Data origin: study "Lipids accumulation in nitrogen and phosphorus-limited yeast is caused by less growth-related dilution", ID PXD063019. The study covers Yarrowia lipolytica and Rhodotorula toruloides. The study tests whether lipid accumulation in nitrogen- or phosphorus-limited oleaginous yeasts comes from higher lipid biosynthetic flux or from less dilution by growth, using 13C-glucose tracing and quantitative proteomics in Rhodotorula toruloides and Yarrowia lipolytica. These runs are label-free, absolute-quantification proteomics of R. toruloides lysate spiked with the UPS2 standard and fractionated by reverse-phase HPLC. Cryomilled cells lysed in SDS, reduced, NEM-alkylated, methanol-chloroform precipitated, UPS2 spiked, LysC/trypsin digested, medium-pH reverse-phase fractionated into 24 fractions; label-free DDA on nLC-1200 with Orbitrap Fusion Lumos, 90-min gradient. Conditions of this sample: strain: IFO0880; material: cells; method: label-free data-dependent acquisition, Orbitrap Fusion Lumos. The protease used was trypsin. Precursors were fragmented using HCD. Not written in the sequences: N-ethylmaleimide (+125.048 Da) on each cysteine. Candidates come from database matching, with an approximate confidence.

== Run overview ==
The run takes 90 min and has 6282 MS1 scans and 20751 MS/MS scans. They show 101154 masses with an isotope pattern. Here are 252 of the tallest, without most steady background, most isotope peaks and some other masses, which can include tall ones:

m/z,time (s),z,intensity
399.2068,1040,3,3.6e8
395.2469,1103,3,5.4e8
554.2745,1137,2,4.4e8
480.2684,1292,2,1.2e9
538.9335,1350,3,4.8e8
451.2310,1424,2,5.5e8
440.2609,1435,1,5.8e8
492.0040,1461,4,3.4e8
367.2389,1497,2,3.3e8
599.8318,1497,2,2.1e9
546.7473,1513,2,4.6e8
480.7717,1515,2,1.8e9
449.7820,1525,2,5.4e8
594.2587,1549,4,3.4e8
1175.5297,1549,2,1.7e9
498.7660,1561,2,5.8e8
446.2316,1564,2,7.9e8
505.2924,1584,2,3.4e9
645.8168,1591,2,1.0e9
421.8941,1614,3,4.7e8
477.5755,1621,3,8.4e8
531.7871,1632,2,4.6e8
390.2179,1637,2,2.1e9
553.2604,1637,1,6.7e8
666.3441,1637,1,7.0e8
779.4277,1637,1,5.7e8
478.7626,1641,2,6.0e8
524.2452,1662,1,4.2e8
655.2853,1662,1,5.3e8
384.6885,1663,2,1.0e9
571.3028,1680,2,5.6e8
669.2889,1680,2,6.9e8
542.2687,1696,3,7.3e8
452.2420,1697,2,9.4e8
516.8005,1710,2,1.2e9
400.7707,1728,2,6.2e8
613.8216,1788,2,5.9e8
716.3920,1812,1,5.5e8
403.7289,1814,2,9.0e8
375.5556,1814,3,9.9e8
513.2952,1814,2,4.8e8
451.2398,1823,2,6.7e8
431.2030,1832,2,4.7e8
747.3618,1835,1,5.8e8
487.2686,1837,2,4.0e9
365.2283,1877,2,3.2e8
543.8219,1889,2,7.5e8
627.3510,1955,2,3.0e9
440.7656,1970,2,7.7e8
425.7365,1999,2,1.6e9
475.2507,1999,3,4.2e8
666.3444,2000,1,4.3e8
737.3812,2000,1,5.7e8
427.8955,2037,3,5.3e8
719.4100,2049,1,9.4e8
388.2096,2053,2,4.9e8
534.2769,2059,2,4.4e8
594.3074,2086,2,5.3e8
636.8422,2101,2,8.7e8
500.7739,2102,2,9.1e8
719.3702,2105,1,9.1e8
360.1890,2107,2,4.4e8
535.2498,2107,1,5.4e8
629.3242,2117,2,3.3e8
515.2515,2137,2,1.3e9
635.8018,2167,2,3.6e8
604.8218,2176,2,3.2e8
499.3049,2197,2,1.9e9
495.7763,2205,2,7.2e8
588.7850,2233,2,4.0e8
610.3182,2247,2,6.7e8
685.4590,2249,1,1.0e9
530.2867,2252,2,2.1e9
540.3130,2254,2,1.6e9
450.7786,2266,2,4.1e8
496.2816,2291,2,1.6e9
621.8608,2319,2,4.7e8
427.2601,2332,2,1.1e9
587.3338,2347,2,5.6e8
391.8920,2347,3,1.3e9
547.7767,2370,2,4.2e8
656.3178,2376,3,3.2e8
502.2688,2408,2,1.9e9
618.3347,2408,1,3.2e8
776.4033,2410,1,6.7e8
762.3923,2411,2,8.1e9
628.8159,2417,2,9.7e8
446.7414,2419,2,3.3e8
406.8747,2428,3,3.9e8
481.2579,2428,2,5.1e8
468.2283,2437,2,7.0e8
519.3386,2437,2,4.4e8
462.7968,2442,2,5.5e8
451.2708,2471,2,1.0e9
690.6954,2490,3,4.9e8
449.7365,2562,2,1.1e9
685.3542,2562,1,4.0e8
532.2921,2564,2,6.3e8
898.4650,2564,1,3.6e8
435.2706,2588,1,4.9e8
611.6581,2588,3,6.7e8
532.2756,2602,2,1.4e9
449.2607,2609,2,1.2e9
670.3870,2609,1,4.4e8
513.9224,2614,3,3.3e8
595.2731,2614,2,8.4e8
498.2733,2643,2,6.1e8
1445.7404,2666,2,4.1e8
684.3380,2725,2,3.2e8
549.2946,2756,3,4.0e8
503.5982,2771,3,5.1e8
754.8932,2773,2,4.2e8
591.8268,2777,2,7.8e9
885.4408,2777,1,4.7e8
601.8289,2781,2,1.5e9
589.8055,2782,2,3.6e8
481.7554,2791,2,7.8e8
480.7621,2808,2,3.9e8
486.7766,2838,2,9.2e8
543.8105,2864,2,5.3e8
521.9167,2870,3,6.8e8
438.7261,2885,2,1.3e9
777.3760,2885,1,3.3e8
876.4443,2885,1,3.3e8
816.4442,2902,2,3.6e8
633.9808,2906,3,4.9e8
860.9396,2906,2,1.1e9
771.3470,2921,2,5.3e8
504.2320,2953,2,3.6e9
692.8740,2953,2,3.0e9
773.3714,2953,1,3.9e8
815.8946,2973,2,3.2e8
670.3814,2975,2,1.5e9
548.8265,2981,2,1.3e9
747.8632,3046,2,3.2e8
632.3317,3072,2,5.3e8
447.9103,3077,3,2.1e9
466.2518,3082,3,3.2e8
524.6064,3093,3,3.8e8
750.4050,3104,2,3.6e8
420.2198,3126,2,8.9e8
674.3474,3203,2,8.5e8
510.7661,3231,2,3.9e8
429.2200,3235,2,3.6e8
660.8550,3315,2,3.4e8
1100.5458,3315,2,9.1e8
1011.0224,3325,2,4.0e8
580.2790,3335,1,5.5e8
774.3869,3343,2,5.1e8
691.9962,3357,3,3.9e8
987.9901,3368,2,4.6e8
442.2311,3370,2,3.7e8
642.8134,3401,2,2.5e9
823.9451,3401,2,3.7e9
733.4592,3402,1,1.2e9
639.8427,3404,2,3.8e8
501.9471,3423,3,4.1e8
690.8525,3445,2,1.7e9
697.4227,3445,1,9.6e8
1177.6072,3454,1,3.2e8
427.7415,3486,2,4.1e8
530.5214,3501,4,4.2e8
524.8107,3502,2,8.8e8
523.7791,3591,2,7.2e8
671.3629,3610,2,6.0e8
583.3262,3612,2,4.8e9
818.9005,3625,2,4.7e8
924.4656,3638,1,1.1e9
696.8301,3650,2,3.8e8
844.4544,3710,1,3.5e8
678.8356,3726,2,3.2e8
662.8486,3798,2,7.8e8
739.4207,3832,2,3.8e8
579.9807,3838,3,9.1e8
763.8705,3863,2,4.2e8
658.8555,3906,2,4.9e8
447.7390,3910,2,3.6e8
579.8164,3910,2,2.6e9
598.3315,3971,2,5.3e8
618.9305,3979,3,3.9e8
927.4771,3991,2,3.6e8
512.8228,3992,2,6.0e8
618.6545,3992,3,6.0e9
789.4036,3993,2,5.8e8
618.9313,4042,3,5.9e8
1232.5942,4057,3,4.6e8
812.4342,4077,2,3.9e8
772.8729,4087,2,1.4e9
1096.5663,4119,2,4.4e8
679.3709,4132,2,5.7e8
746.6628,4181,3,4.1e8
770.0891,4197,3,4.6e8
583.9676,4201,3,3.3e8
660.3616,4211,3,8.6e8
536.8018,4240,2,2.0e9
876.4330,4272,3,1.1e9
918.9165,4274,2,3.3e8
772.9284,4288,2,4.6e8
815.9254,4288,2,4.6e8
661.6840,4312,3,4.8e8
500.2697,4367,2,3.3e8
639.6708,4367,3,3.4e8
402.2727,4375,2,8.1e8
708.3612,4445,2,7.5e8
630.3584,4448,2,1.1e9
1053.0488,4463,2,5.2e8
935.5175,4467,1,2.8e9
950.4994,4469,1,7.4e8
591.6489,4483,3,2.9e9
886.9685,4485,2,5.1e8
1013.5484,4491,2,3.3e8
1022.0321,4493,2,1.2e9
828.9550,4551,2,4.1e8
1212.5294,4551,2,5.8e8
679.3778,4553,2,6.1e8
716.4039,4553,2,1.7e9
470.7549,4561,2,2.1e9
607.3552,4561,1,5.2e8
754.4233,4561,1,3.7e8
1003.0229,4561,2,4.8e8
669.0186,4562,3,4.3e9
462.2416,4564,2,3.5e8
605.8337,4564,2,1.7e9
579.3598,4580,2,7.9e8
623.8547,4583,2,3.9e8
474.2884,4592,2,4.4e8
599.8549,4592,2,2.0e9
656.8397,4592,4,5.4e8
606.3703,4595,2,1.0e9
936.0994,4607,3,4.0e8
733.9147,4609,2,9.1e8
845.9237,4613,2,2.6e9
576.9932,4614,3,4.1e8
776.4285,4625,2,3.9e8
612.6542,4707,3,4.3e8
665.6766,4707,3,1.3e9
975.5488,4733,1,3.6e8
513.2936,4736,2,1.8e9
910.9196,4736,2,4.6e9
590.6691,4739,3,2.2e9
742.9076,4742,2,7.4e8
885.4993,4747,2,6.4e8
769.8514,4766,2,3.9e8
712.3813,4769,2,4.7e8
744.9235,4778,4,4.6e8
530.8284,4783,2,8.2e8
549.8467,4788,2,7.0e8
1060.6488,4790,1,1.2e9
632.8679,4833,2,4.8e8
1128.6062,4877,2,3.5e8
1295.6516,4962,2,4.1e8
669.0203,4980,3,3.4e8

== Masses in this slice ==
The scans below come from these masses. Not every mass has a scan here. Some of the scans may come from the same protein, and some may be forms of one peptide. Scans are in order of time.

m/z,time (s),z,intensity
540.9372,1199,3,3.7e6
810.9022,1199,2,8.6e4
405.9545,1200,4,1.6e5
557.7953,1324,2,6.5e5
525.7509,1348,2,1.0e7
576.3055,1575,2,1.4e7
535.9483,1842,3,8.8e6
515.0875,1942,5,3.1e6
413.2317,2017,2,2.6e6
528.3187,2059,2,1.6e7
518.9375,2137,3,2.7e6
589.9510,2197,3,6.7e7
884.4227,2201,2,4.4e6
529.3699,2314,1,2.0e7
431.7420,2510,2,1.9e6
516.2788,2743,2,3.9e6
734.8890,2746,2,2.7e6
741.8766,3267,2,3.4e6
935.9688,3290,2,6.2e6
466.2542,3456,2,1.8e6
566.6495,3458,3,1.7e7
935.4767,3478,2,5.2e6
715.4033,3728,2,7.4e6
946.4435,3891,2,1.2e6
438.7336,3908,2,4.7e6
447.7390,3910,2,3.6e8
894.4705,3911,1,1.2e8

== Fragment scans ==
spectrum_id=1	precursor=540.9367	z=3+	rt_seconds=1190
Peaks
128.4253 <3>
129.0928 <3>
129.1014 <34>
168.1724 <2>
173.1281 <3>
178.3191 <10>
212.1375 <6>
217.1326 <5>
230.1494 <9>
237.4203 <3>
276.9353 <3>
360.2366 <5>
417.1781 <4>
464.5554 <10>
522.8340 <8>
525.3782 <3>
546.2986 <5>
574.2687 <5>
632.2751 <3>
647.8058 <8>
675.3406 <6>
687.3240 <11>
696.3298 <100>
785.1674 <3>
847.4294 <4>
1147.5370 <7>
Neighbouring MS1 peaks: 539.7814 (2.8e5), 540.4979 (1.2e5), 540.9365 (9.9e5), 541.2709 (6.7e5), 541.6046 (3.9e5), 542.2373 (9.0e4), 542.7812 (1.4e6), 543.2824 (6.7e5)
Rank 1: TKPFGDGATAEADGRK, probability 0.90
Source protein: BY PROTMAP: gi|647403466|emb|CDR49580.1| RHTO0S28e00892g1_1 [Rhodosporidium toruloides] (FGENESH: predicted gene_5.225, A0A0K3CAR3)
Assigned peaks: {"129.1014": "y1-H2O", "212.1375": "b2-H2O", "230.1494": "b2", "360.2366": "y3", "417.1781": "internal PFGD", "464.5554": "y14^3", "546.2986": "y5", "574.2687": "y12^2", "647.8058": "y13^2", "675.3406": "y6", "687.3240": "y14-H2O^2", "696.3298": "y14^2", "847.4294": "y8", "1147.5370": "y12"}

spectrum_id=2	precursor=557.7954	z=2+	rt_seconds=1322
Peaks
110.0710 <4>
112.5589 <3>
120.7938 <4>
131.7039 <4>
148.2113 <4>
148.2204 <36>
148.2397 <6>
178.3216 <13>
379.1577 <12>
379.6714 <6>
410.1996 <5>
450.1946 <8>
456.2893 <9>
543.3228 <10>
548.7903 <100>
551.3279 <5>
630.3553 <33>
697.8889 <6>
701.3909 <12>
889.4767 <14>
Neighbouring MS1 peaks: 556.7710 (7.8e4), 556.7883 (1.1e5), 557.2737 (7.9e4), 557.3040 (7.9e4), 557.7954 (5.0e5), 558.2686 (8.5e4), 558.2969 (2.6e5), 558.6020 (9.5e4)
Rank 1: QPTSASSPAIR, probability 0.99
Source protein: Proteophosphoglycan ppg4 (FGENESH: predicted gene_17.181, A0A0K3CRV9)
Assigned peaks: {"456.2893": "y4", "543.3228": "y5", "548.7903": "precursor-H2O^2", "630.3553": "y6", "701.3909": "y7", "889.4767": "y9"}

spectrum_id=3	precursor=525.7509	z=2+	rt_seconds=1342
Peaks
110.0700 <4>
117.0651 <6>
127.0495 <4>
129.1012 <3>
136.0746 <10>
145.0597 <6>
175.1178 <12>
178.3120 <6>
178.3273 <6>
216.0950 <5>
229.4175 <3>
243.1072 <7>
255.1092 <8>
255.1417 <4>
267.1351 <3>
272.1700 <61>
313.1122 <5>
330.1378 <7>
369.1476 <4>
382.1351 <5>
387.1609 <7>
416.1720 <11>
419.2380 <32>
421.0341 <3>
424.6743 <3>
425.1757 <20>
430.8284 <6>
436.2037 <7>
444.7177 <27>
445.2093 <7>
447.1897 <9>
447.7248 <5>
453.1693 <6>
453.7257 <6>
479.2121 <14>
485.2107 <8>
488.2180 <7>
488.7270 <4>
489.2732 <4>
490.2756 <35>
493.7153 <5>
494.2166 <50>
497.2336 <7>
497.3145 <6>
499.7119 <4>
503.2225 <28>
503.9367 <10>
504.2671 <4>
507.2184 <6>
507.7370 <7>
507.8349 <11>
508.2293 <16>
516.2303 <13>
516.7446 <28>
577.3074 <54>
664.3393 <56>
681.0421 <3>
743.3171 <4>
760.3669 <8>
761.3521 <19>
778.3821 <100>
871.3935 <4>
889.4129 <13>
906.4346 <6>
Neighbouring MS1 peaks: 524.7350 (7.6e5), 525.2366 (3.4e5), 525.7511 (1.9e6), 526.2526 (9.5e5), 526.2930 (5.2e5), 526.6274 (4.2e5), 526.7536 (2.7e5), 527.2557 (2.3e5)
Rank 1: GSQNSSAFPR, probability 0.99
Source protein: Bi-functional protein secreted alpha-amylase/dextrinase (AAT19DRAFT_8903, A0A2T0AII7)
Assigned peaks: {"117.0651": "a2", "127.0495": "b2-H2O", "145.0597": "b2", "175.1178": "y1", "216.0950": "internal SQ", "243.1072": "internal QN", "255.1092": "b3-H2O", "255.1417": "y2-NH3", "272.1700": "y2", "330.1378": "internal SQN", "369.1476": "b4-H2O", "387.1609": "b4", "419.2380": "y3", "444.7177": "y8-H2O^2", "445.2093": "y8-NH3^2", "453.7257": "y8^2", "488.7270": "y9-NH3^2", "490.2756": "y4", "497.2336": "y9^2", "516.7446": "precursor-H2O^2", "577.3074": "y5", "664.3393": "y6", "760.3669": "y7-H2O", "761.3521": "y7-NH3", "778.3821": "y7", "889.4129": "y8-NH3", "906.4346": "y8"}

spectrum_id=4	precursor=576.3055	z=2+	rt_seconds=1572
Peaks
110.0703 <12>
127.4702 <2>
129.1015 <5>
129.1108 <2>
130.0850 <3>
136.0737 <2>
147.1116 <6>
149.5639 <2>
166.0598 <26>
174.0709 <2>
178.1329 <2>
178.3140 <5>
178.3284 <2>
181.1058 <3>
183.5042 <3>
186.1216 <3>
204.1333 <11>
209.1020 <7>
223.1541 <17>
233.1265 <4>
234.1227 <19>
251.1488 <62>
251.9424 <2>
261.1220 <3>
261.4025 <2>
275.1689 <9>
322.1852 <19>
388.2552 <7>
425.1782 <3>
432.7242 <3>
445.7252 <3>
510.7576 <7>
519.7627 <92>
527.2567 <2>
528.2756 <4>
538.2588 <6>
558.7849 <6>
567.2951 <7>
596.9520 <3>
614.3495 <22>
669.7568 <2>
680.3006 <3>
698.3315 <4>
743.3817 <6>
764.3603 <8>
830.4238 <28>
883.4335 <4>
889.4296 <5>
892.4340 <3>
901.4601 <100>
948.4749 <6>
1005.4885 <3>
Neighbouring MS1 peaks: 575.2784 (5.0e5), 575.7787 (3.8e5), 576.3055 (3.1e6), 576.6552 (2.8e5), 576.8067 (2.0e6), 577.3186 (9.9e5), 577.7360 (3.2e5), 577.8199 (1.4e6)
Rank 1: IHASQ[Deamidated]PELAGK, probability 0.99
Source protein: Polyadenylate-binding protein (AAT19DRAFT_14549, A0A2T0A8G4)
Assigned peaks: {"110.0703": "Imm-H", "129.1015": "y1-H2O", "130.0850": "y1-NH3", "147.1116": "y1", "181.1058": "internal HA-CO", "186.1216": "y2-H2O", "204.1333": "y2", "209.1020": "internal HA", "223.1541": "a2", "251.1488": "b2", "261.1220": "b5-NH3^2", "275.1689": "y3", "322.1852": "b3", "388.2552": "y4", "425.1782": "internal HASQ[Deamidated]", "510.7576": "y10-H2O^2", "519.7627": "y10^2", "538.2588": "b5", "567.2951": "precursor-H2O^2", "614.3495": "y6", "743.3817": "y7", "764.3603": "b7", "830.4238": "y8", "901.4601": "y9", "948.4749": "b9", "1005.4885": "b10"}

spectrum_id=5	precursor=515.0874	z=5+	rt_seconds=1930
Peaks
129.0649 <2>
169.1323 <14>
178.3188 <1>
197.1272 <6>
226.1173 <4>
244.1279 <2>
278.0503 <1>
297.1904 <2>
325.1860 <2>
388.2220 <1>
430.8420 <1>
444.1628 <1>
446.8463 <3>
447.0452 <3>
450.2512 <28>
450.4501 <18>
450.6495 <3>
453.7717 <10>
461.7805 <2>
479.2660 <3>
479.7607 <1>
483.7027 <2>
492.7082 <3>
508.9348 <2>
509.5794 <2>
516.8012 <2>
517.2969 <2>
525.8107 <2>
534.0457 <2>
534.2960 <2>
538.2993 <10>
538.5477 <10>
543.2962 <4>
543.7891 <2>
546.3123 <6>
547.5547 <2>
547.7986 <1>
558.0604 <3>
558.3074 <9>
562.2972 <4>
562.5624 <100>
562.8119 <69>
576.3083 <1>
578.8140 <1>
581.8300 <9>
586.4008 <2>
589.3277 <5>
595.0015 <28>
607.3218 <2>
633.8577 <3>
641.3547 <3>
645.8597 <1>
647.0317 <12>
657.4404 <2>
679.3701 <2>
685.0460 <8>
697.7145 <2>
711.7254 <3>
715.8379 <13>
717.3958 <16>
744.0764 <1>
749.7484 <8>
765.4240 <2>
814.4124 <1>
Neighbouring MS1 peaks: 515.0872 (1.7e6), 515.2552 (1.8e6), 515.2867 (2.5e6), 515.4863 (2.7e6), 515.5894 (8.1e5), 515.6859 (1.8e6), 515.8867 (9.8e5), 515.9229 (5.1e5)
Rank 1: GAPVPPNGVPRPAAQAGQPPQRRPR, probability 0.99
Source protein: Polyadenylate-binding protein (AAT19DRAFT_14549, A0A2T0A8G4)
Assigned peaks: {"129.0649": "b2", "226.1173": "b3", "297.1904": "a4", "325.1860": "b4", "388.2220": "y10^3", "453.7717": "y7^2", "546.3123": "y9^2", "562.2972": "internal PVPPNG", "581.8300": "y10^2", "595.0015": "y16^3", "641.3547": "b14^2", "645.8597": "y11^2", "647.0317": "y18^3", "685.0460": "y19^3", "717.3958": "y20^3", "749.7484": "y21^3", "765.4240": "y14^2"}

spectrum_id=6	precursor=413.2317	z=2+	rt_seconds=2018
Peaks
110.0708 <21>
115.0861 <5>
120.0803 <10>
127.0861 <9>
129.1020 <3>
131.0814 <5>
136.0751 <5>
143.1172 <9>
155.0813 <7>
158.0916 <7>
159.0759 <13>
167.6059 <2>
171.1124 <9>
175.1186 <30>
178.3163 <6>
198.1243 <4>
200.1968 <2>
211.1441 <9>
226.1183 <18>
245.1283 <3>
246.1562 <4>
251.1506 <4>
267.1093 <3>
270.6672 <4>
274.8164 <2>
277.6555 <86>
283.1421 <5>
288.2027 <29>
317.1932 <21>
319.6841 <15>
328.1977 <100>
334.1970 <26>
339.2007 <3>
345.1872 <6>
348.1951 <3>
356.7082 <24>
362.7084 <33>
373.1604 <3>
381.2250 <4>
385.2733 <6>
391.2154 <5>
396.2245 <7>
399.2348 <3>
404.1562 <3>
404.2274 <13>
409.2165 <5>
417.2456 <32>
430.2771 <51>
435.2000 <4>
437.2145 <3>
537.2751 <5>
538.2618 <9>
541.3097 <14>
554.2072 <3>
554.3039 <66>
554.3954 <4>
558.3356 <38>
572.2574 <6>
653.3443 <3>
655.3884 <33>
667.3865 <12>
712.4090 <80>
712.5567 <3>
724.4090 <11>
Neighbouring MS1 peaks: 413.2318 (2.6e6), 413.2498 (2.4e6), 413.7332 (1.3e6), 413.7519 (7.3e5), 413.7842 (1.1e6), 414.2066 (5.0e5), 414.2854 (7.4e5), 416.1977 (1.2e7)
Rank 1: TGLHELR, probability 0.70 or TGLHEIR, probability 0.30
Source protein: a variant or close relative of BY PROTMAP: gi|647403466|emb|CDR49580.1| RHTO0S28e00892g1_1 [Rhodosporidium toruloides] (FGENESH: predicted gene_5.225, A0A0K3CAR3)
Assigned peaks (top candidate): {"110.0708": "Imm-H", "131.0814": "a2", "143.1172": "internal GL-CO", "158.0916": "y1-NH3", "159.0759": "b2", "171.1124": "internal GL", "175.1186": "y1", "251.1506": "internal LH", "267.1093": "internal HE", "277.6555": "y4^2", "288.2027": "y2", "334.1970": "y5^2", "362.7084": "y6^2", "381.2250": "a4", "399.2348": "y3-H2O", "404.2274": "precursor-H2O^2", "409.2165": "b4", "417.2456": "y3", "437.2145": "internal GLHE", "537.2751": "y4-NH3", "538.2618": "b5", "554.3039": "y4", "667.3865": "y5", "724.4090": "y6"}

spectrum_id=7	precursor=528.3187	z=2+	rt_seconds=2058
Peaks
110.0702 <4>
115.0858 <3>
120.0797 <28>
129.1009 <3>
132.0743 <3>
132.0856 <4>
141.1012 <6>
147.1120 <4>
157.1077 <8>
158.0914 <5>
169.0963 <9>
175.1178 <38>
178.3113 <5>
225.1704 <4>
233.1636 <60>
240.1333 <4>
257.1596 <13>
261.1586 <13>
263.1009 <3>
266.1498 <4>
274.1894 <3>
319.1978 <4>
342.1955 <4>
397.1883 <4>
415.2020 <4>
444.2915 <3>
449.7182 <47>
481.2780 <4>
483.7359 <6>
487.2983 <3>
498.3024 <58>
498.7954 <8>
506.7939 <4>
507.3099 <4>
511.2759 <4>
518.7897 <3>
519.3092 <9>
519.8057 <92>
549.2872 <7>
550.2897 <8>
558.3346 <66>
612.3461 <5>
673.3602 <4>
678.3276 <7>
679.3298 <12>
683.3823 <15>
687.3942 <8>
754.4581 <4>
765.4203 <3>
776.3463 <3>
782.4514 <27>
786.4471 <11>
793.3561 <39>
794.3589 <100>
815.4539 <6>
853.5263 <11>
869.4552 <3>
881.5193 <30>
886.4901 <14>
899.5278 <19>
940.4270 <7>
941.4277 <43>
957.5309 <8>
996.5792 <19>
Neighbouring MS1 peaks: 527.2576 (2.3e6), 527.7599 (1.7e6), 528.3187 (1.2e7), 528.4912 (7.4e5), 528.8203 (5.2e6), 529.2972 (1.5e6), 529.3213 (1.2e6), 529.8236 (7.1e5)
Rank 1: RLIDNAVVR, probability 0.99
Source protein: Acyl-CoA dehydrogenase (FGENESH: predicted gene_8.485, A0A0K3CGH7)
Assigned peaks: {"157.1077": "y1-H2O", "158.0914": "y1-NH3", "175.1178": "y1", "257.1596": "y2-NH3", "274.1894": "y2", "342.1955": "b6^2", "444.2915": "y4", "481.2780": "b4-NH3", "498.3024": "b4", "519.3092": "precursor-H2O^2", "519.8057": "precursor-NH3^2", "558.3346": "y5", "612.3461": "b5", "673.3602": "y6", "683.3823": "b6", "754.4581": "a7", "765.4203": "b7-NH3", "782.4514": "b7", "786.4471": "y7", "853.5263": "a8", "881.5193": "b8", "899.5278": "y8"}
Probably co-isolated: LFDETETAK, 2+, precursor 527.26. Ions: y1 147.1120, b2 261.1586, y3 319.1978, y5 549.2872, y6 678.3276, y7 793.3561, y8 940.4270

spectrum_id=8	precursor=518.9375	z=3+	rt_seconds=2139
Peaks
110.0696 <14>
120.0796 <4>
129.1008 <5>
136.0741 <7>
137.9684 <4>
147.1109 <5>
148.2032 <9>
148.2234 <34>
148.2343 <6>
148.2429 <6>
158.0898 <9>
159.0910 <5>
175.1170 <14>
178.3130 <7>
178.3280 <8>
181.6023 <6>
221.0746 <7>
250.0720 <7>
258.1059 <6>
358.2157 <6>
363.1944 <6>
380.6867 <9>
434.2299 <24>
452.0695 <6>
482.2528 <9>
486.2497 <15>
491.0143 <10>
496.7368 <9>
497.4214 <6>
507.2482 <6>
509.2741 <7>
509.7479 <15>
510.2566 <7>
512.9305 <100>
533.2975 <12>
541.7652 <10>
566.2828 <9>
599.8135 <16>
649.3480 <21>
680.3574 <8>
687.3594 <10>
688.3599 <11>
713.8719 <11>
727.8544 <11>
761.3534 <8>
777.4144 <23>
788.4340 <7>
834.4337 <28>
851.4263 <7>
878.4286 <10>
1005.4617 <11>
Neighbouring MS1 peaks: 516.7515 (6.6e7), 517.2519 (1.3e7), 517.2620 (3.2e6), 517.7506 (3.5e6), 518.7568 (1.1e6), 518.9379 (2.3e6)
Rank 1: QEVVQHGPFVATSR, probability 0.99
Source protein: BY PROTMAP: gi|472585270|gb|EMS22824.1| pirin [Rhodosporidium toruloides NP11] gi|647399618|emb|CDR44516.1| RHTO0S09e05358g1_1 [Rhodosporidium toruloides] (FGENESH: predicted gene_11.124, A0A0K3CM45)
Assigned peaks: {"110.0696": "Imm-H", "120.0796": "Imm-F", "158.0898": "y1-NH3", "175.1170": "y1", "258.1059": "b2", "363.1944": "y3", "380.6867": "b7-H2O^2", "434.2299": "y4", "486.2497": "y9^2", "512.9305": "precursor-H2O^3", "533.2975": "y5", "541.7652": "y10-NH3^2", "566.2828": "b5-H2O", "599.8135": "y11^2", "649.3480": "y12^2", "680.3574": "y6", "713.8719": "y13^2", "761.3534": "b7-NH3", "777.4144": "y7", "834.4337": "y8", "1005.4617": "b9-NH3"}

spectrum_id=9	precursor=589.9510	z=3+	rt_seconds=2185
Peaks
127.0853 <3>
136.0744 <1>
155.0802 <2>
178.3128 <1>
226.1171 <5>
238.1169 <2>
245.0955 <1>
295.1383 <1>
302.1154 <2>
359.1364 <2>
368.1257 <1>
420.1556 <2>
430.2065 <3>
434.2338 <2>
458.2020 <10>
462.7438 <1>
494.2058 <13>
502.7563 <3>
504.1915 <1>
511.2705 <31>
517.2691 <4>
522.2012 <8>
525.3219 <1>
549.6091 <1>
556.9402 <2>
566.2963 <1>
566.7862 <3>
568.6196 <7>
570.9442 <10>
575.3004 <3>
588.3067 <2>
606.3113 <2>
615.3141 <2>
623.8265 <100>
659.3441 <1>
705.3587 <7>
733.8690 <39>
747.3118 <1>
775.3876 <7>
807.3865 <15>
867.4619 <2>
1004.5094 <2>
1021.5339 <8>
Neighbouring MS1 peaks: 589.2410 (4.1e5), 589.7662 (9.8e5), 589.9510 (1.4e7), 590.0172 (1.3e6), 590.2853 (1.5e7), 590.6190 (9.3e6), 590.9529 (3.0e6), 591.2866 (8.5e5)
Rank 1: GPM[Oxidation]GYPQPGPGGMPRPR, probability 0.99
Source protein: Polyadenylate-binding protein (AAT19DRAFT_14549, A0A2T0A8G4)
Assigned peaks: {"127.0853": "a2", "136.0744": "Imm-Y", "155.0802": "b2", "226.1171": "internal PQ", "238.1169": "b3-CH4SO", "245.0955": "internal PM[Oxidation]", "295.1383": "b4-CH4SO", "302.1154": "b3", "359.1364": "b4", "368.1257": "internal M[Oxidation]GY", "434.2338": "y8^2", "458.2020": "b5-CH4SO", "462.7438": "y9^2", "494.2058": "a5", "502.7563": "y10-NH3^2", "504.1915": "b5-H2O", "511.2705": "y10^2", "522.2012": "b5", "525.3219": "y4", "566.7862": "y11-NH3^2", "568.6196": "precursor-CH4SO^3", "570.9442": "y16^3", "575.3004": "y11^2", "615.3141": "y12-NH3^2", "623.8265": "y12^2", "705.3587": "y13^2", "733.8690": "y14^2", "747.3118": "b7", "775.3876": "y15-CH4SO^2", "807.3865": "y15^2", "867.4619": "y8", "1004.5094": "y10-NH3", "1021.5339": "y10"}

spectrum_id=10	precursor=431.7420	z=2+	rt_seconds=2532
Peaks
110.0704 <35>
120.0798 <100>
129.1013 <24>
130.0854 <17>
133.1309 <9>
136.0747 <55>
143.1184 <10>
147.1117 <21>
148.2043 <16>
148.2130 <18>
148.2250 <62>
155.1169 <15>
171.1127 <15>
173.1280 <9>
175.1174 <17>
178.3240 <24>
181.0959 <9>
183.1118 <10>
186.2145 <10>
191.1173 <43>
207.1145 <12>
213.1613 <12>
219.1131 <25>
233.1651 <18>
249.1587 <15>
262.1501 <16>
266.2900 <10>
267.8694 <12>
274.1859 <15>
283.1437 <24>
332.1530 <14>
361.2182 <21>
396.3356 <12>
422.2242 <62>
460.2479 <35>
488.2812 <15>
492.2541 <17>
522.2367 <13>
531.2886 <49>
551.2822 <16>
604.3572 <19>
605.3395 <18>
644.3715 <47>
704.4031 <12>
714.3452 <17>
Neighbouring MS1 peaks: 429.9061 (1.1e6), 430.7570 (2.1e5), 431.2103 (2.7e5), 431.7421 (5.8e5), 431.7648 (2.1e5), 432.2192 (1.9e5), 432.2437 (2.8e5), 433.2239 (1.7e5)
Rank 1: AFLAGEVR, probability 0.75 or other, probability 0.25
Source protein: Proteophosphoglycan ppg4 (FGENESH: predicted gene_17.181, A0A0K3CRV9), if the peptide is right
Assigned peaks: {"120.0798": "Imm-F", "175.1174": "y1", "191.1173": "a2", "219.1131": "b2", "274.1859": "y2", "460.2479": "b5", "531.2886": "y5", "644.3715": "y6"}

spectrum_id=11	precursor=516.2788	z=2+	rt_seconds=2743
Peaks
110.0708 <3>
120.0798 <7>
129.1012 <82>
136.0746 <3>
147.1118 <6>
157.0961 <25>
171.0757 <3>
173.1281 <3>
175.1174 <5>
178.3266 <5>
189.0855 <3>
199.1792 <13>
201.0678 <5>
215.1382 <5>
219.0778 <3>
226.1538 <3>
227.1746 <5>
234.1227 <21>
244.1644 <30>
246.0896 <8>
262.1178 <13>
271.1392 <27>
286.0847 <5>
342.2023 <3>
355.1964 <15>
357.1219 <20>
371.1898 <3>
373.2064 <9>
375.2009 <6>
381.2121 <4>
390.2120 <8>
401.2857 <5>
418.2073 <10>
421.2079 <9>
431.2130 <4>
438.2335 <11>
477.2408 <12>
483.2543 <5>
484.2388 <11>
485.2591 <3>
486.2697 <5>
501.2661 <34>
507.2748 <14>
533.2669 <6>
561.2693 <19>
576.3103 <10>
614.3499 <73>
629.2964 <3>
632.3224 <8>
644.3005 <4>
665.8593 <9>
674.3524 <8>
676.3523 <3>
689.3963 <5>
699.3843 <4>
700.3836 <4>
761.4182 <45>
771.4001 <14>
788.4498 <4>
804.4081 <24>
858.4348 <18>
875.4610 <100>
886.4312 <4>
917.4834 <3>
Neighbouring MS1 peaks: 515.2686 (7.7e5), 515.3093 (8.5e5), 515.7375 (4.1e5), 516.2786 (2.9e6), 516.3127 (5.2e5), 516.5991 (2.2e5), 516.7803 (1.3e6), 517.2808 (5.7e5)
Rank 1: GVNFIQQ[Deamidated]PK, probability 0.98
Source protein: malate dehydrogenase (AAT19DRAFT_10614, A0A2S9ZZA5)
Assigned peaks: {"120.0798": "Imm-F", "129.1012": "a2", "147.1118": "y1", "157.0961": "b2", "226.1538": "y2-H2O", "234.1227": "internal NF-CO", "244.1644": "y2", "262.1178": "internal NF", "271.1392": "b3", "355.1964": "y3-H2O", "371.1898": "internal IQQ[Deamidated]", "373.2064": "y3", "375.2009": "internal NFI", "381.2121": "y6^2", "390.2120": "a4", "418.2073": "b4", "438.2335": "y7^2", "483.2543": "y4-H2O", "484.2388": "y4-NH3", "501.2661": "y4", "507.2748": "precursor-H2O^2", "614.3499": "y5", "761.4182": "y6", "858.4348": "y7-NH3", "875.4610": "y7"}

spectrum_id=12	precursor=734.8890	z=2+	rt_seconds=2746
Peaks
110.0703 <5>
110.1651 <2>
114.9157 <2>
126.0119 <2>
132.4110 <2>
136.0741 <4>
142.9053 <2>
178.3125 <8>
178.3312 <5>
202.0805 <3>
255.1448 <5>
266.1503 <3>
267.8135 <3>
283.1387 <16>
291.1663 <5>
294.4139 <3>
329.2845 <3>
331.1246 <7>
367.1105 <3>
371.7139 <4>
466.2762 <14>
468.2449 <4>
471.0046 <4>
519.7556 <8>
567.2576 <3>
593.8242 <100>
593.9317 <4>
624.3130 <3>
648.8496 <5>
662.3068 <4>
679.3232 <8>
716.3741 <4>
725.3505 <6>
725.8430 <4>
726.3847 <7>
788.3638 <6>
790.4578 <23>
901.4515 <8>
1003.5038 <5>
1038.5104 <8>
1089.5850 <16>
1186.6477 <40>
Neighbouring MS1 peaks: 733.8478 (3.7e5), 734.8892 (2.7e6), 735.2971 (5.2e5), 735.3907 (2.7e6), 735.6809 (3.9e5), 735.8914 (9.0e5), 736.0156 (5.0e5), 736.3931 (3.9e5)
Rank 1: PGQPPAMPAGVPPPR, probability 0.85 or other, probability 0.15
Source protein: Polyadenylate-binding protein (AAT19DRAFT_14549, A0A2T0A8G4)
Assigned peaks: {"255.1448": "a3", "266.1503": "internal PPA", "283.1387": "b3", "466.2762": "y4", "593.8242": "y12^2", "679.3232": "b7", "726.3847": "precursor-NH3^2", "790.4578": "y8", "1003.5038": "b11", "1089.5850": "y11", "1186.6477": "y12"}

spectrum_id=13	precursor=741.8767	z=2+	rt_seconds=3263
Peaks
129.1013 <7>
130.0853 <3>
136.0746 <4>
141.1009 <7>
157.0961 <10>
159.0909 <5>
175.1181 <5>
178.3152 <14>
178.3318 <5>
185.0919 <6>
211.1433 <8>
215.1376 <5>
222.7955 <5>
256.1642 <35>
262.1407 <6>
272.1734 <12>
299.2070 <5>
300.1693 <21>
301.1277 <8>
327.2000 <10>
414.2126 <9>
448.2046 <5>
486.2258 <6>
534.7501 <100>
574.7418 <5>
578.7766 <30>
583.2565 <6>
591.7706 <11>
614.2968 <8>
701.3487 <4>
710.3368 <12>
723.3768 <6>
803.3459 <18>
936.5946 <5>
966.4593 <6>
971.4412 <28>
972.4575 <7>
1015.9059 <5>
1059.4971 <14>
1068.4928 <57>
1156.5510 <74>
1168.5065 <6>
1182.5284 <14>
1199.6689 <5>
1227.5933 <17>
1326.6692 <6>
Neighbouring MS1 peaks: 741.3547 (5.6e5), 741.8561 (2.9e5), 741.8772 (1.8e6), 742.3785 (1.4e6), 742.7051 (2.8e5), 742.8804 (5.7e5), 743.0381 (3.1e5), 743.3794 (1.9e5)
Rank 1: GVVAPSYVYVADN[Deamidated]K, probability 0.99
Source protein: malate dehydrogenase (AAT19DRAFT_10614, A0A2S9ZZA5)
Assigned peaks: {"129.1013": "a2", "130.0853": "y1-NH3", "136.0746": "Imm-Y", "157.0961": "b2", "256.1642": "b3", "262.1407": "y2", "299.2070": "a4", "327.2000": "b4", "448.2046": "y4", "578.7766": "y10^2", "614.2968": "y11^2", "710.3368": "y6", "972.4575": "y8", "1059.4971": "y9", "1156.5510": "y10", "1227.5933": "y11", "1326.6692": "y12"}

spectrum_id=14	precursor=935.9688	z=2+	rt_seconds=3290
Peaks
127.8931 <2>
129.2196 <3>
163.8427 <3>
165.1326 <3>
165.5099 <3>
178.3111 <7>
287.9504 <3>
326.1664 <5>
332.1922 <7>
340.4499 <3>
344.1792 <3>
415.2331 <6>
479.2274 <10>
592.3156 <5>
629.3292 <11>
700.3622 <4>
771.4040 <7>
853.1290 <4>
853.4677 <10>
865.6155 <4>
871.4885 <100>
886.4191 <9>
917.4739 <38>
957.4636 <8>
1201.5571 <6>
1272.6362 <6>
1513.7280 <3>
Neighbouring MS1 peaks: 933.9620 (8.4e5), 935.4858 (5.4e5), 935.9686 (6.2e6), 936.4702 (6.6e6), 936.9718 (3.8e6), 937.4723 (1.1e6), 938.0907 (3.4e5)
Rank 1: AQGGLTAAMLAN[Deamidated]AAPQEQK, probability 0.90
Source protein: Polyadenylate-binding protein (AAT19DRAFT_14549, A0A2T0A8G4)
Assigned peaks: {"479.2274": "y9^2", "629.3292": "y5", "700.3622": "y6", "771.4040": "y7", "886.4191": "y8", "957.4636": "y9", "1272.6362": "y12"}

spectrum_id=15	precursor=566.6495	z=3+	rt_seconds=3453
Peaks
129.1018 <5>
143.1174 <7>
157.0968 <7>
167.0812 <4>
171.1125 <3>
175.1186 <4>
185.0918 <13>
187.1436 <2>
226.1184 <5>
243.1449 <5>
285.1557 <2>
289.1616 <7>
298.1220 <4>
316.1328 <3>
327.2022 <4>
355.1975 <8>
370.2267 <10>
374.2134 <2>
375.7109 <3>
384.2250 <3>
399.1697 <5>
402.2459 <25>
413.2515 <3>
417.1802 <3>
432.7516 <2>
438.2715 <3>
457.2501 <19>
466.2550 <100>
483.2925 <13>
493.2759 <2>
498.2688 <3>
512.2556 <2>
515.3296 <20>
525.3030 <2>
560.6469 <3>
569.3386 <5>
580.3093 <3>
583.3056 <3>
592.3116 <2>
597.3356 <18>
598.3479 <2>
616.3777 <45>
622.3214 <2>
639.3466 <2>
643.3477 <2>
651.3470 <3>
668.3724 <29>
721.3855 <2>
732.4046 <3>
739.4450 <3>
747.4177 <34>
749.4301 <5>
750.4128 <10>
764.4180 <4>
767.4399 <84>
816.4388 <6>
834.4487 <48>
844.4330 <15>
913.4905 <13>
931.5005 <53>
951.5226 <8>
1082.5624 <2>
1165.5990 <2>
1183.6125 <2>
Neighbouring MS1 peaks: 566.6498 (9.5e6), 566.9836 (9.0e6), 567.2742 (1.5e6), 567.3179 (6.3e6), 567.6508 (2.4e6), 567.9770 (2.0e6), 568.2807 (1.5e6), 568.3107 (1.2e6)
Rank 1: GLNKPTGVPSMTLLNR, probability 0.99
Source protein: tRNA pseudouridine(55) synthase (RHTO0S_02e04676g, A0A061APH0)
Assigned peaks: {"129.1018": "internal GV-CO", "143.1174": "a2", "157.0968": "internal GV", "167.0812": "internal PS-H2O", "171.1125": "b2", "175.1186": "y1", "185.0918": "internal PS", "243.1449": "internal NK", "285.1557": "b3", "289.1616": "y2", "298.1220": "internal PSM-H2O", "316.1328": "internal PSM", "327.2022": "internal KPT", "355.1975": "internal PTGV", "374.2134": "y6^2", "375.7109": "b8-NH3^2", "384.2250": "b8^2", "402.2459": "y3", "413.2515": "b4", "417.1802": "internal PSMT", "432.7516": "b9^2", "457.2501": "y8-H2O^2", "466.2550": "y8^2", "493.2759": "b5-NH3", "515.3296": "y4", "560.6469": "precursor-H2O^3", "583.3056": "b12-H2O^2", "592.3116": "b12^2", "616.3777": "y5", "643.3477": "y12^2", "651.3470": "b7-NH3", "668.3724": "b7", "739.4450": "a8", "747.4177": "y6", "749.4301": "b8-H2O", "750.4128": "b8-NH3", "764.4180": "y14^2", "767.4399": "b8", "816.4388": "y7-H2O", "834.4487": "y7", "913.4905": "y8-H2O", "931.5005": "y8", "951.5226": "b10", "1082.5624": "b11", "1165.5990": "b12-H2O", "1183.6125": "b12"}

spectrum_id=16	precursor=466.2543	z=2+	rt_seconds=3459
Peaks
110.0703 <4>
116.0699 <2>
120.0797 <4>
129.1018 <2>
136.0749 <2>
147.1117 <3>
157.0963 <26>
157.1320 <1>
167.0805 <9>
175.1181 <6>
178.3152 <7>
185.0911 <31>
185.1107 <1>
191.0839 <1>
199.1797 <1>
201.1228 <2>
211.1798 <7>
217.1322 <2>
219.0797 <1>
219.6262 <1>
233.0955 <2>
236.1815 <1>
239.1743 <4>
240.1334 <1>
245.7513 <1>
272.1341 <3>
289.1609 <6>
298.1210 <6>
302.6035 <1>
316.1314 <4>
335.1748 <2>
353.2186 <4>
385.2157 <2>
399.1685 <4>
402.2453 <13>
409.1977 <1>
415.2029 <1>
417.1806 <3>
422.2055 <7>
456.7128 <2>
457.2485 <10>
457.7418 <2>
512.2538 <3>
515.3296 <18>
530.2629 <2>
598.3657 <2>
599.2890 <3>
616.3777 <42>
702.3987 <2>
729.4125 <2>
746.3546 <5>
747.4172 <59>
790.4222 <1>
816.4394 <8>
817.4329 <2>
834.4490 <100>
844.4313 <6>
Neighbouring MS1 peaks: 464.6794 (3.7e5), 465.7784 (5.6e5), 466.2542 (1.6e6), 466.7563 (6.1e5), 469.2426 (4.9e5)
Against scan 15, the neutral mass is about 766.43 Da lighter. The two peak together, so the shorter may have broken off the longer in the ion source. Shared peaks include that scan's y1, y2, y3, y4, y5, y6 and y7. Shifted by that mass: scan 15's b10 to 185.0911 (b2 here), b11 to 316.1314 (b3 here), b12 to 417.1806 (b4 here).
Rank 1: PSMTLLNR, probability 0.99
Source protein: tRNA pseudouridine(55) synthase (RHTO0S_02e04676g, A0A061APH0)
Assigned peaks: {"157.0963": "a2", "167.0805": "b2-H2O", "175.1181": "y1", "185.0911": "b2", "191.0839": "internal SM-CO", "219.0797": "internal SM", "233.0955": "internal MT", "272.1341": "y2-NH3", "289.1609": "y2", "298.1210": "b3-H2O", "316.1314": "b3", "385.2157": "y3-NH3", "399.1685": "b4-H2O", "402.2453": "y3", "417.1806": "b4", "457.2485": "precursor-H2O^2", "457.7418": "precursor-NH3^2", "512.2538": "b5-H2O", "515.3296": "y4", "530.2629": "b5", "598.3657": "y5-H2O", "616.3777": "y5", "729.4125": "y6-H2O", "747.4172": "y6", "816.4394": "y7-H2O", "834.4490": "y7"}

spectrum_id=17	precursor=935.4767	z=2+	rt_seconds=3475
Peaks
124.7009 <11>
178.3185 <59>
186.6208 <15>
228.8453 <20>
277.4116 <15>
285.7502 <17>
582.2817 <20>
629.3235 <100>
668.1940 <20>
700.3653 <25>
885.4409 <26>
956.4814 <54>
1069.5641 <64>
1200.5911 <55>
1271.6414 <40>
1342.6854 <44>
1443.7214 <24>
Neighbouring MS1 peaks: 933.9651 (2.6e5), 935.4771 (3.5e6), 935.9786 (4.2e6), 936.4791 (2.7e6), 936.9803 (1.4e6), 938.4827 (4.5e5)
Against scan 14, the neutral mass is about 0.98 Da lighter. Shared peaks include that scan's y5 and y6. Shifted by that mass: scan 14's y8 to 885.4409, y9 to 956.4814, y12 to 1271.6414.
Rank 1: AQGGLTAAMLANAAPQEQK, probability 0.99
Source protein: Polyadenylate-binding protein (AAT19DRAFT_14549, A0A2T0A8G4)
Assigned peaks: {"582.2817": "b7-NH3", "629.3235": "y5", "700.3653": "y6", "885.4409": "y8", "956.4814": "y9", "1069.5641": "y10", "1200.5911": "y11", "1271.6414": "y12", "1342.6854": "y13", "1443.7214": "y14"}

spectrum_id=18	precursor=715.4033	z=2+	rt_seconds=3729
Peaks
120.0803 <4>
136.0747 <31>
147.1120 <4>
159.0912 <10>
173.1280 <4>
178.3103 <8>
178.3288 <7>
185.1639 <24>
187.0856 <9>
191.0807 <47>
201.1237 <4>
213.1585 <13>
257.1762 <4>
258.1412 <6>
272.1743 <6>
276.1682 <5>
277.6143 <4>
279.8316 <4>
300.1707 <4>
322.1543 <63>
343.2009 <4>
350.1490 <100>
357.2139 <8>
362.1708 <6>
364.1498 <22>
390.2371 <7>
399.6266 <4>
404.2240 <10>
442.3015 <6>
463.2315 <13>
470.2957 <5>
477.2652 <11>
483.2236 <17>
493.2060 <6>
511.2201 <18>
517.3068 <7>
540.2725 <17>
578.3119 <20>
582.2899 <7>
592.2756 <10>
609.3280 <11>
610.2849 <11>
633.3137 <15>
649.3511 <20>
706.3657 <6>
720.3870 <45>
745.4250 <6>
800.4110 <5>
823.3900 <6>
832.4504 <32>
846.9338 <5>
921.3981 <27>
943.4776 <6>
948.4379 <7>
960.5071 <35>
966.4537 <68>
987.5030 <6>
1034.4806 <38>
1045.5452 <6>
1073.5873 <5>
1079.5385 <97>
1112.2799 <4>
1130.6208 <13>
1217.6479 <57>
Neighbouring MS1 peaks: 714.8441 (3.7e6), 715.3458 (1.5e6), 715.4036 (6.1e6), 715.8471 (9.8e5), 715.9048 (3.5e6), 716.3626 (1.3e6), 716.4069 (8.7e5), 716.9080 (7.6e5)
Rank 1: VISGLQSDLLQTR, probability 0.99
Source protein: SWI5-dependent HO expression protein 3 (AAT19DRAFT_16414, A0A2T0A3B5)
Assigned peaks: {"185.1639": "a2", "213.1585": "b2", "276.1682": "y2", "357.2139": "b4", "404.2240": "y3", "442.3015": "a5", "470.2957": "b5", "517.3068": "y4", "609.3280": "y11^2", "745.4250": "y6", "800.4110": "b8", "832.4504": "y7", "943.4776": "y8-NH3", "960.5071": "y8", "1073.5873": "y9", "1130.6208": "y10", "1217.6479": "y11"}

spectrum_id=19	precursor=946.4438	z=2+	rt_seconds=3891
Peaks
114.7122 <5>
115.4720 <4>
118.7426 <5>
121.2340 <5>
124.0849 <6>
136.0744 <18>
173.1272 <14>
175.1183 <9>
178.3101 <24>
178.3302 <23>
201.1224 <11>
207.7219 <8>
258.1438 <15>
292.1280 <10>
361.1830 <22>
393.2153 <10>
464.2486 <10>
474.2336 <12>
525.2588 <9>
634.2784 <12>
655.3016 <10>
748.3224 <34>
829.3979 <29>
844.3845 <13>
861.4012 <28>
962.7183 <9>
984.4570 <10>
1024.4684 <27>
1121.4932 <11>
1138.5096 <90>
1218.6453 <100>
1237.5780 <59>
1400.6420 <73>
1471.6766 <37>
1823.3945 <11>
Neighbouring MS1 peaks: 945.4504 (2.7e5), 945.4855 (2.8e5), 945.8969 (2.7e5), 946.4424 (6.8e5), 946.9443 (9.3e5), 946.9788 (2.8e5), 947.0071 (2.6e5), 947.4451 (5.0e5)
Rank 1: SLGYAYVNYLNSADGER, probability 0.99
Source protein: Polyadenylate-binding protein (AAT19DRAFT_14549, A0A2T0A8G4)
Assigned peaks: {"136.0744": "Imm-Y", "173.1272": "a2", "175.1183": "y1", "201.1224": "b2", "258.1438": "b3", "292.1280": "internal GYA", "361.1830": "y3", "474.2336": "b5-H2O", "634.2784": "y6", "655.3016": "b6", "748.3224": "y7", "844.3845": "y8-NH3", "861.4012": "y8", "1024.4684": "y9", "1121.4932": "y10-NH3", "1138.5096": "y10", "1237.5780": "y11", "1400.6420": "y12", "1471.6766": "y13"}

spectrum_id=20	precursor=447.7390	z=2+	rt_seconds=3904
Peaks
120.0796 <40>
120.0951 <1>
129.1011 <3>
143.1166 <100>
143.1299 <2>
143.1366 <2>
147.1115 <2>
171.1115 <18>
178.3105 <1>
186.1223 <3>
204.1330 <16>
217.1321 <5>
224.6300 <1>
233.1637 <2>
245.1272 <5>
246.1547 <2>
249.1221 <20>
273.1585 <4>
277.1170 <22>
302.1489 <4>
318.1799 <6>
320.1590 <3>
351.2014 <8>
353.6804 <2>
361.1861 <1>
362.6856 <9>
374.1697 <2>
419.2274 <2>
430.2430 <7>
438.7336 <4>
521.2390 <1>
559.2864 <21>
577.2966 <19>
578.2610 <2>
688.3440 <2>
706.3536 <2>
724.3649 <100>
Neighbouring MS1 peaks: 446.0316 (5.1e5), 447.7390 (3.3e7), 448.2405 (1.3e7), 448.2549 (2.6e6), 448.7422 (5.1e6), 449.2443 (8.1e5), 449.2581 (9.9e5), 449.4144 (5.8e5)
Rank 1: GLFEPFGK, probability 0.99
Source protein: Polyadenylate-binding protein (AAT19DRAFT_14549, A0A2T0A8G4)
Assigned peaks: {"120.0796": "Imm-F", "129.1011": "y1-H2O", "143.1166": "a2", "147.1115": "y1", "171.1115": "b2", "186.1223": "y2-H2O", "204.1330": "y2", "217.1321": "internal PF-CO", "224.6300": "y4^2", "245.1272": "internal PF", "249.1221": "internal FE-CO", "277.1170": "internal FE", "302.1489": "internal PFG", "318.1799": "b3", "351.2014": "y3", "353.6804": "y6-H2O^2", "362.6856": "y6^2", "374.1697": "internal FEP", "419.2274": "y7^2", "430.2430": "y4-H2O", "438.7336": "precursor-H2O^2", "521.2390": "internal FEPF", "559.2864": "y5-H2O", "577.2966": "y5", "706.3536": "y6-H2O", "724.3649": "y6"}

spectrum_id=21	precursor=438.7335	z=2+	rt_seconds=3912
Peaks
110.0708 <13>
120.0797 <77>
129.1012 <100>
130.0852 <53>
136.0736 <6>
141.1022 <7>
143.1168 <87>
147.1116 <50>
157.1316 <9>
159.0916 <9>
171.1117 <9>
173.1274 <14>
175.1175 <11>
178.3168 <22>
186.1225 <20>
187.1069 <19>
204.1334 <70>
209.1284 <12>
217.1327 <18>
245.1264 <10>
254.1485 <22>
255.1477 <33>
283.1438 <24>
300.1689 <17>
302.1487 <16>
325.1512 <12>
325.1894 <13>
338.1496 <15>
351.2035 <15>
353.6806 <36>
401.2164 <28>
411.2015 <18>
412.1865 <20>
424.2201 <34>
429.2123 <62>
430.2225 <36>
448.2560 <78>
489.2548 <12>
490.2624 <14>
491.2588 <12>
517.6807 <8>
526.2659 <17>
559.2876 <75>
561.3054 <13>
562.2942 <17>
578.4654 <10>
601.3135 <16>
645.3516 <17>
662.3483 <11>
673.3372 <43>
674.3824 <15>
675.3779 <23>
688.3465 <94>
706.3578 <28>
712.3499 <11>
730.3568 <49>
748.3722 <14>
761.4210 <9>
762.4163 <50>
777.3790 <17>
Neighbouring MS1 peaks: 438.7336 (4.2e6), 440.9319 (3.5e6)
Relative to scan 20, the neutral mass is about 18.01 Da lighter. The peaks in common include scan 20's b2, y1, y2 and y3. Moved by the same mass, divided by the ion's charge: scan 20's y5 to 559.2876, y6 to 706.3578, y6^2 to 353.6806.
Rank 1: GLFE[Dehydrated]PFGK, probability 0.90
Source protein: Polyadenylate-binding protein (AAT19DRAFT_14549, A0A2T0A8G4)
Assigned peaks: {"120.0797": "Imm-F", "129.1012": "y1-H2O", "130.0852": "y1-NH3", "143.1168": "a2", "147.1116": "y1", "171.1117": "b2", "186.1225": "y2-H2O", "187.1069": "y2-NH3", "204.1334": "y2", "217.1327": "internal PF-CO", "245.1264": "internal PF", "300.1689": "b3-H2O", "302.1487": "internal PFG", "351.2035": "y3", "353.6806": "y6^2", "401.2164": "y7-H2O^2", "411.2015": "b4-H2O", "429.2123": "b4", "430.2225": "precursor-NH3^2", "448.2560": "y4", "526.2659": "b5", "559.2876": "y5", "673.3372": "b6", "688.3465": "y6-H2O", "706.3578": "y6", "712.3499": "b7-H2O", "730.3568": "b7"}

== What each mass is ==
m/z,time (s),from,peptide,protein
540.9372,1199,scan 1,TKPFGDGATAEADGRK,BY PROTMAP: gi|647403466|emb|CDR49580.1| RHTO0S28e00892g1_1 [Rhodosporidium toruloides] (A0A0K3CAR3)
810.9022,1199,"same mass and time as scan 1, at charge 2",TKPFGDGATAEADGRK,BY PROTMAP: gi|647403466|emb|CDR49580.1| RHTO0S28e00892g1_1 [Rhodosporidium toruloides] (A0A0K3CAR3)
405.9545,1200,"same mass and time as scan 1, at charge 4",TKPFGDGATAEADGRK,BY PROTMAP: gi|647403466|emb|CDR49580.1| RHTO0S28e00892g1_1 [Rhodosporidium toruloides] (A0A0K3CAR3)
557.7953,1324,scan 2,QPTSASSPAIR,Proteophosphoglycan ppg4 (A0A0K3CRV9)
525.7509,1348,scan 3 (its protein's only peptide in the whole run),GSQNSSAFPR,Bi-functional protein secreted alpha-amylase/dextrinase (A0A2T0AII7) (rests on one peptide)
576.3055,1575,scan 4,IHASQ[Deamidated]PELAGK,Polyadenylate-binding protein (A0A2T0A8G4)
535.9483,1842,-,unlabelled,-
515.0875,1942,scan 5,GAPVPPNGVPRPAAQAGQPPQRRPR,Polyadenylate-binding protein (A0A2T0A8G4)
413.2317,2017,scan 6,TGLHELR (I or L uncertain),a variant or close relative of BY PROTMAP: gi|647403466|emb|CDR49580.1| RHTO0S28e00892g1_1 [Rhodosporidium toruloides] (A0A0K3CAR3)
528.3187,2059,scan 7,RLIDNAVVR,Acyl-CoA dehydrogenase (A0A0K3CGH7)
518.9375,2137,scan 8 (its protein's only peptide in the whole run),QEVVQHGPFVATSR,BY PROTMAP: gi|472585270|gb|EMS22824.1| pirin [Rhodosporidium toruloides NP11] gi|647399618|emb|CDR44516.1| RHTO0S09e05358g1_1 [Rhodosporidium toruloides] (A0A0K3CM45) (rests on one peptide)
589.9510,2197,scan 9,GPM[Oxidation]GYPQPGPGGMPRPR,Polyadenylate-binding protein (A0A2T0A8G4)
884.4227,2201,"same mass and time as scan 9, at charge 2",GPM[Oxidation]GYPQPGPGGMPRPR,Polyadenylate-binding protein (A0A2T0A8G4)
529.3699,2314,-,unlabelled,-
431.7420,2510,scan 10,AFLAGEVR (uncertain),"Proteophosphoglycan ppg4 (A0A0K3CRV9), if the peptide is right"
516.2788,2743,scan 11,GVNFIQQ[Deamidated]PK,malate dehydrogenase (A0A2S9ZZA5)
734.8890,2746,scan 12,PGQPPAMPAGVPPPR,Polyadenylate-binding protein (A0A2T0A8G4)
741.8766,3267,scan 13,GVVAPSYVYVADN[Deamidated]K,malate dehydrogenase (A0A2S9ZZA5)
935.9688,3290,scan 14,AQGGLTAAMLAN[Deamidated]AAPQEQK,Polyadenylate-binding protein (A0A2T0A8G4)
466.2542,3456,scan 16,PSMTLLNR,tRNA pseudouridine(55) synthase (A0A061APH0)
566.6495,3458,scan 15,GLNKPTGVPSMTLLNR,tRNA pseudouridine(55) synthase (A0A061APH0)
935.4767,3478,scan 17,AQGGLTAAMLANAAPQEQK,Polyadenylate-binding protein (A0A2T0A8G4)
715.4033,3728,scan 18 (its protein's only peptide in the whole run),VISGLQSDLLQTR,SWI5-dependent HO expression protein 3 (A0A2T0A3B5) (rests on one peptide)
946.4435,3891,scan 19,SLGYAYVNYLNSADGER,Polyadenylate-binding protein (A0A2T0A8G4)
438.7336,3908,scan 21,GLFE[Dehydrated]PFGK,Polyadenylate-binding protein (A0A2T0A8G4)
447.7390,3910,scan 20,GLFEPFGK,Polyadenylate-binding protein (A0A2T0A8G4)
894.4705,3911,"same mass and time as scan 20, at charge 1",GLFEPFGK,Polyadenylate-binding protein (A0A2T0A8G4)

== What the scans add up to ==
- Scans 1 and 6: 2 peptides of BY PROTMAP: gi|647403466|emb|CDR49580.1| RHTO0S28e00892g1_1 [Rhodosporidium toruloides] (FGENESH: predicted gene_5.225, A0A0K3CAR3) or of its close relatives.
- Scans 4, 5, 9, 12, 14, 17, 19, 20 and 21: 7 peptides of Polyadenylate-binding protein (AAT19DRAFT_14549, A0A2T0A8G4). These scans cover residues 113-129, 272-279, 488-504, 552-566, 580-604, 610-628 and 639-649 of its 715 residues.
- Scans 11 and 13: 2 peptides of malate dehydrogenase (AAT19DRAFT_10614, A0A2S9ZZA5). These scans cover residues 261-274 and 329-337 of its 338 residues.
- Scans 15 and 16: 2 peptides of tRNA pseudouridine(55) synthase (RHTO0S_02e04676g, A0A061APH0). These scans cover residues 14-29 of its 403 residues.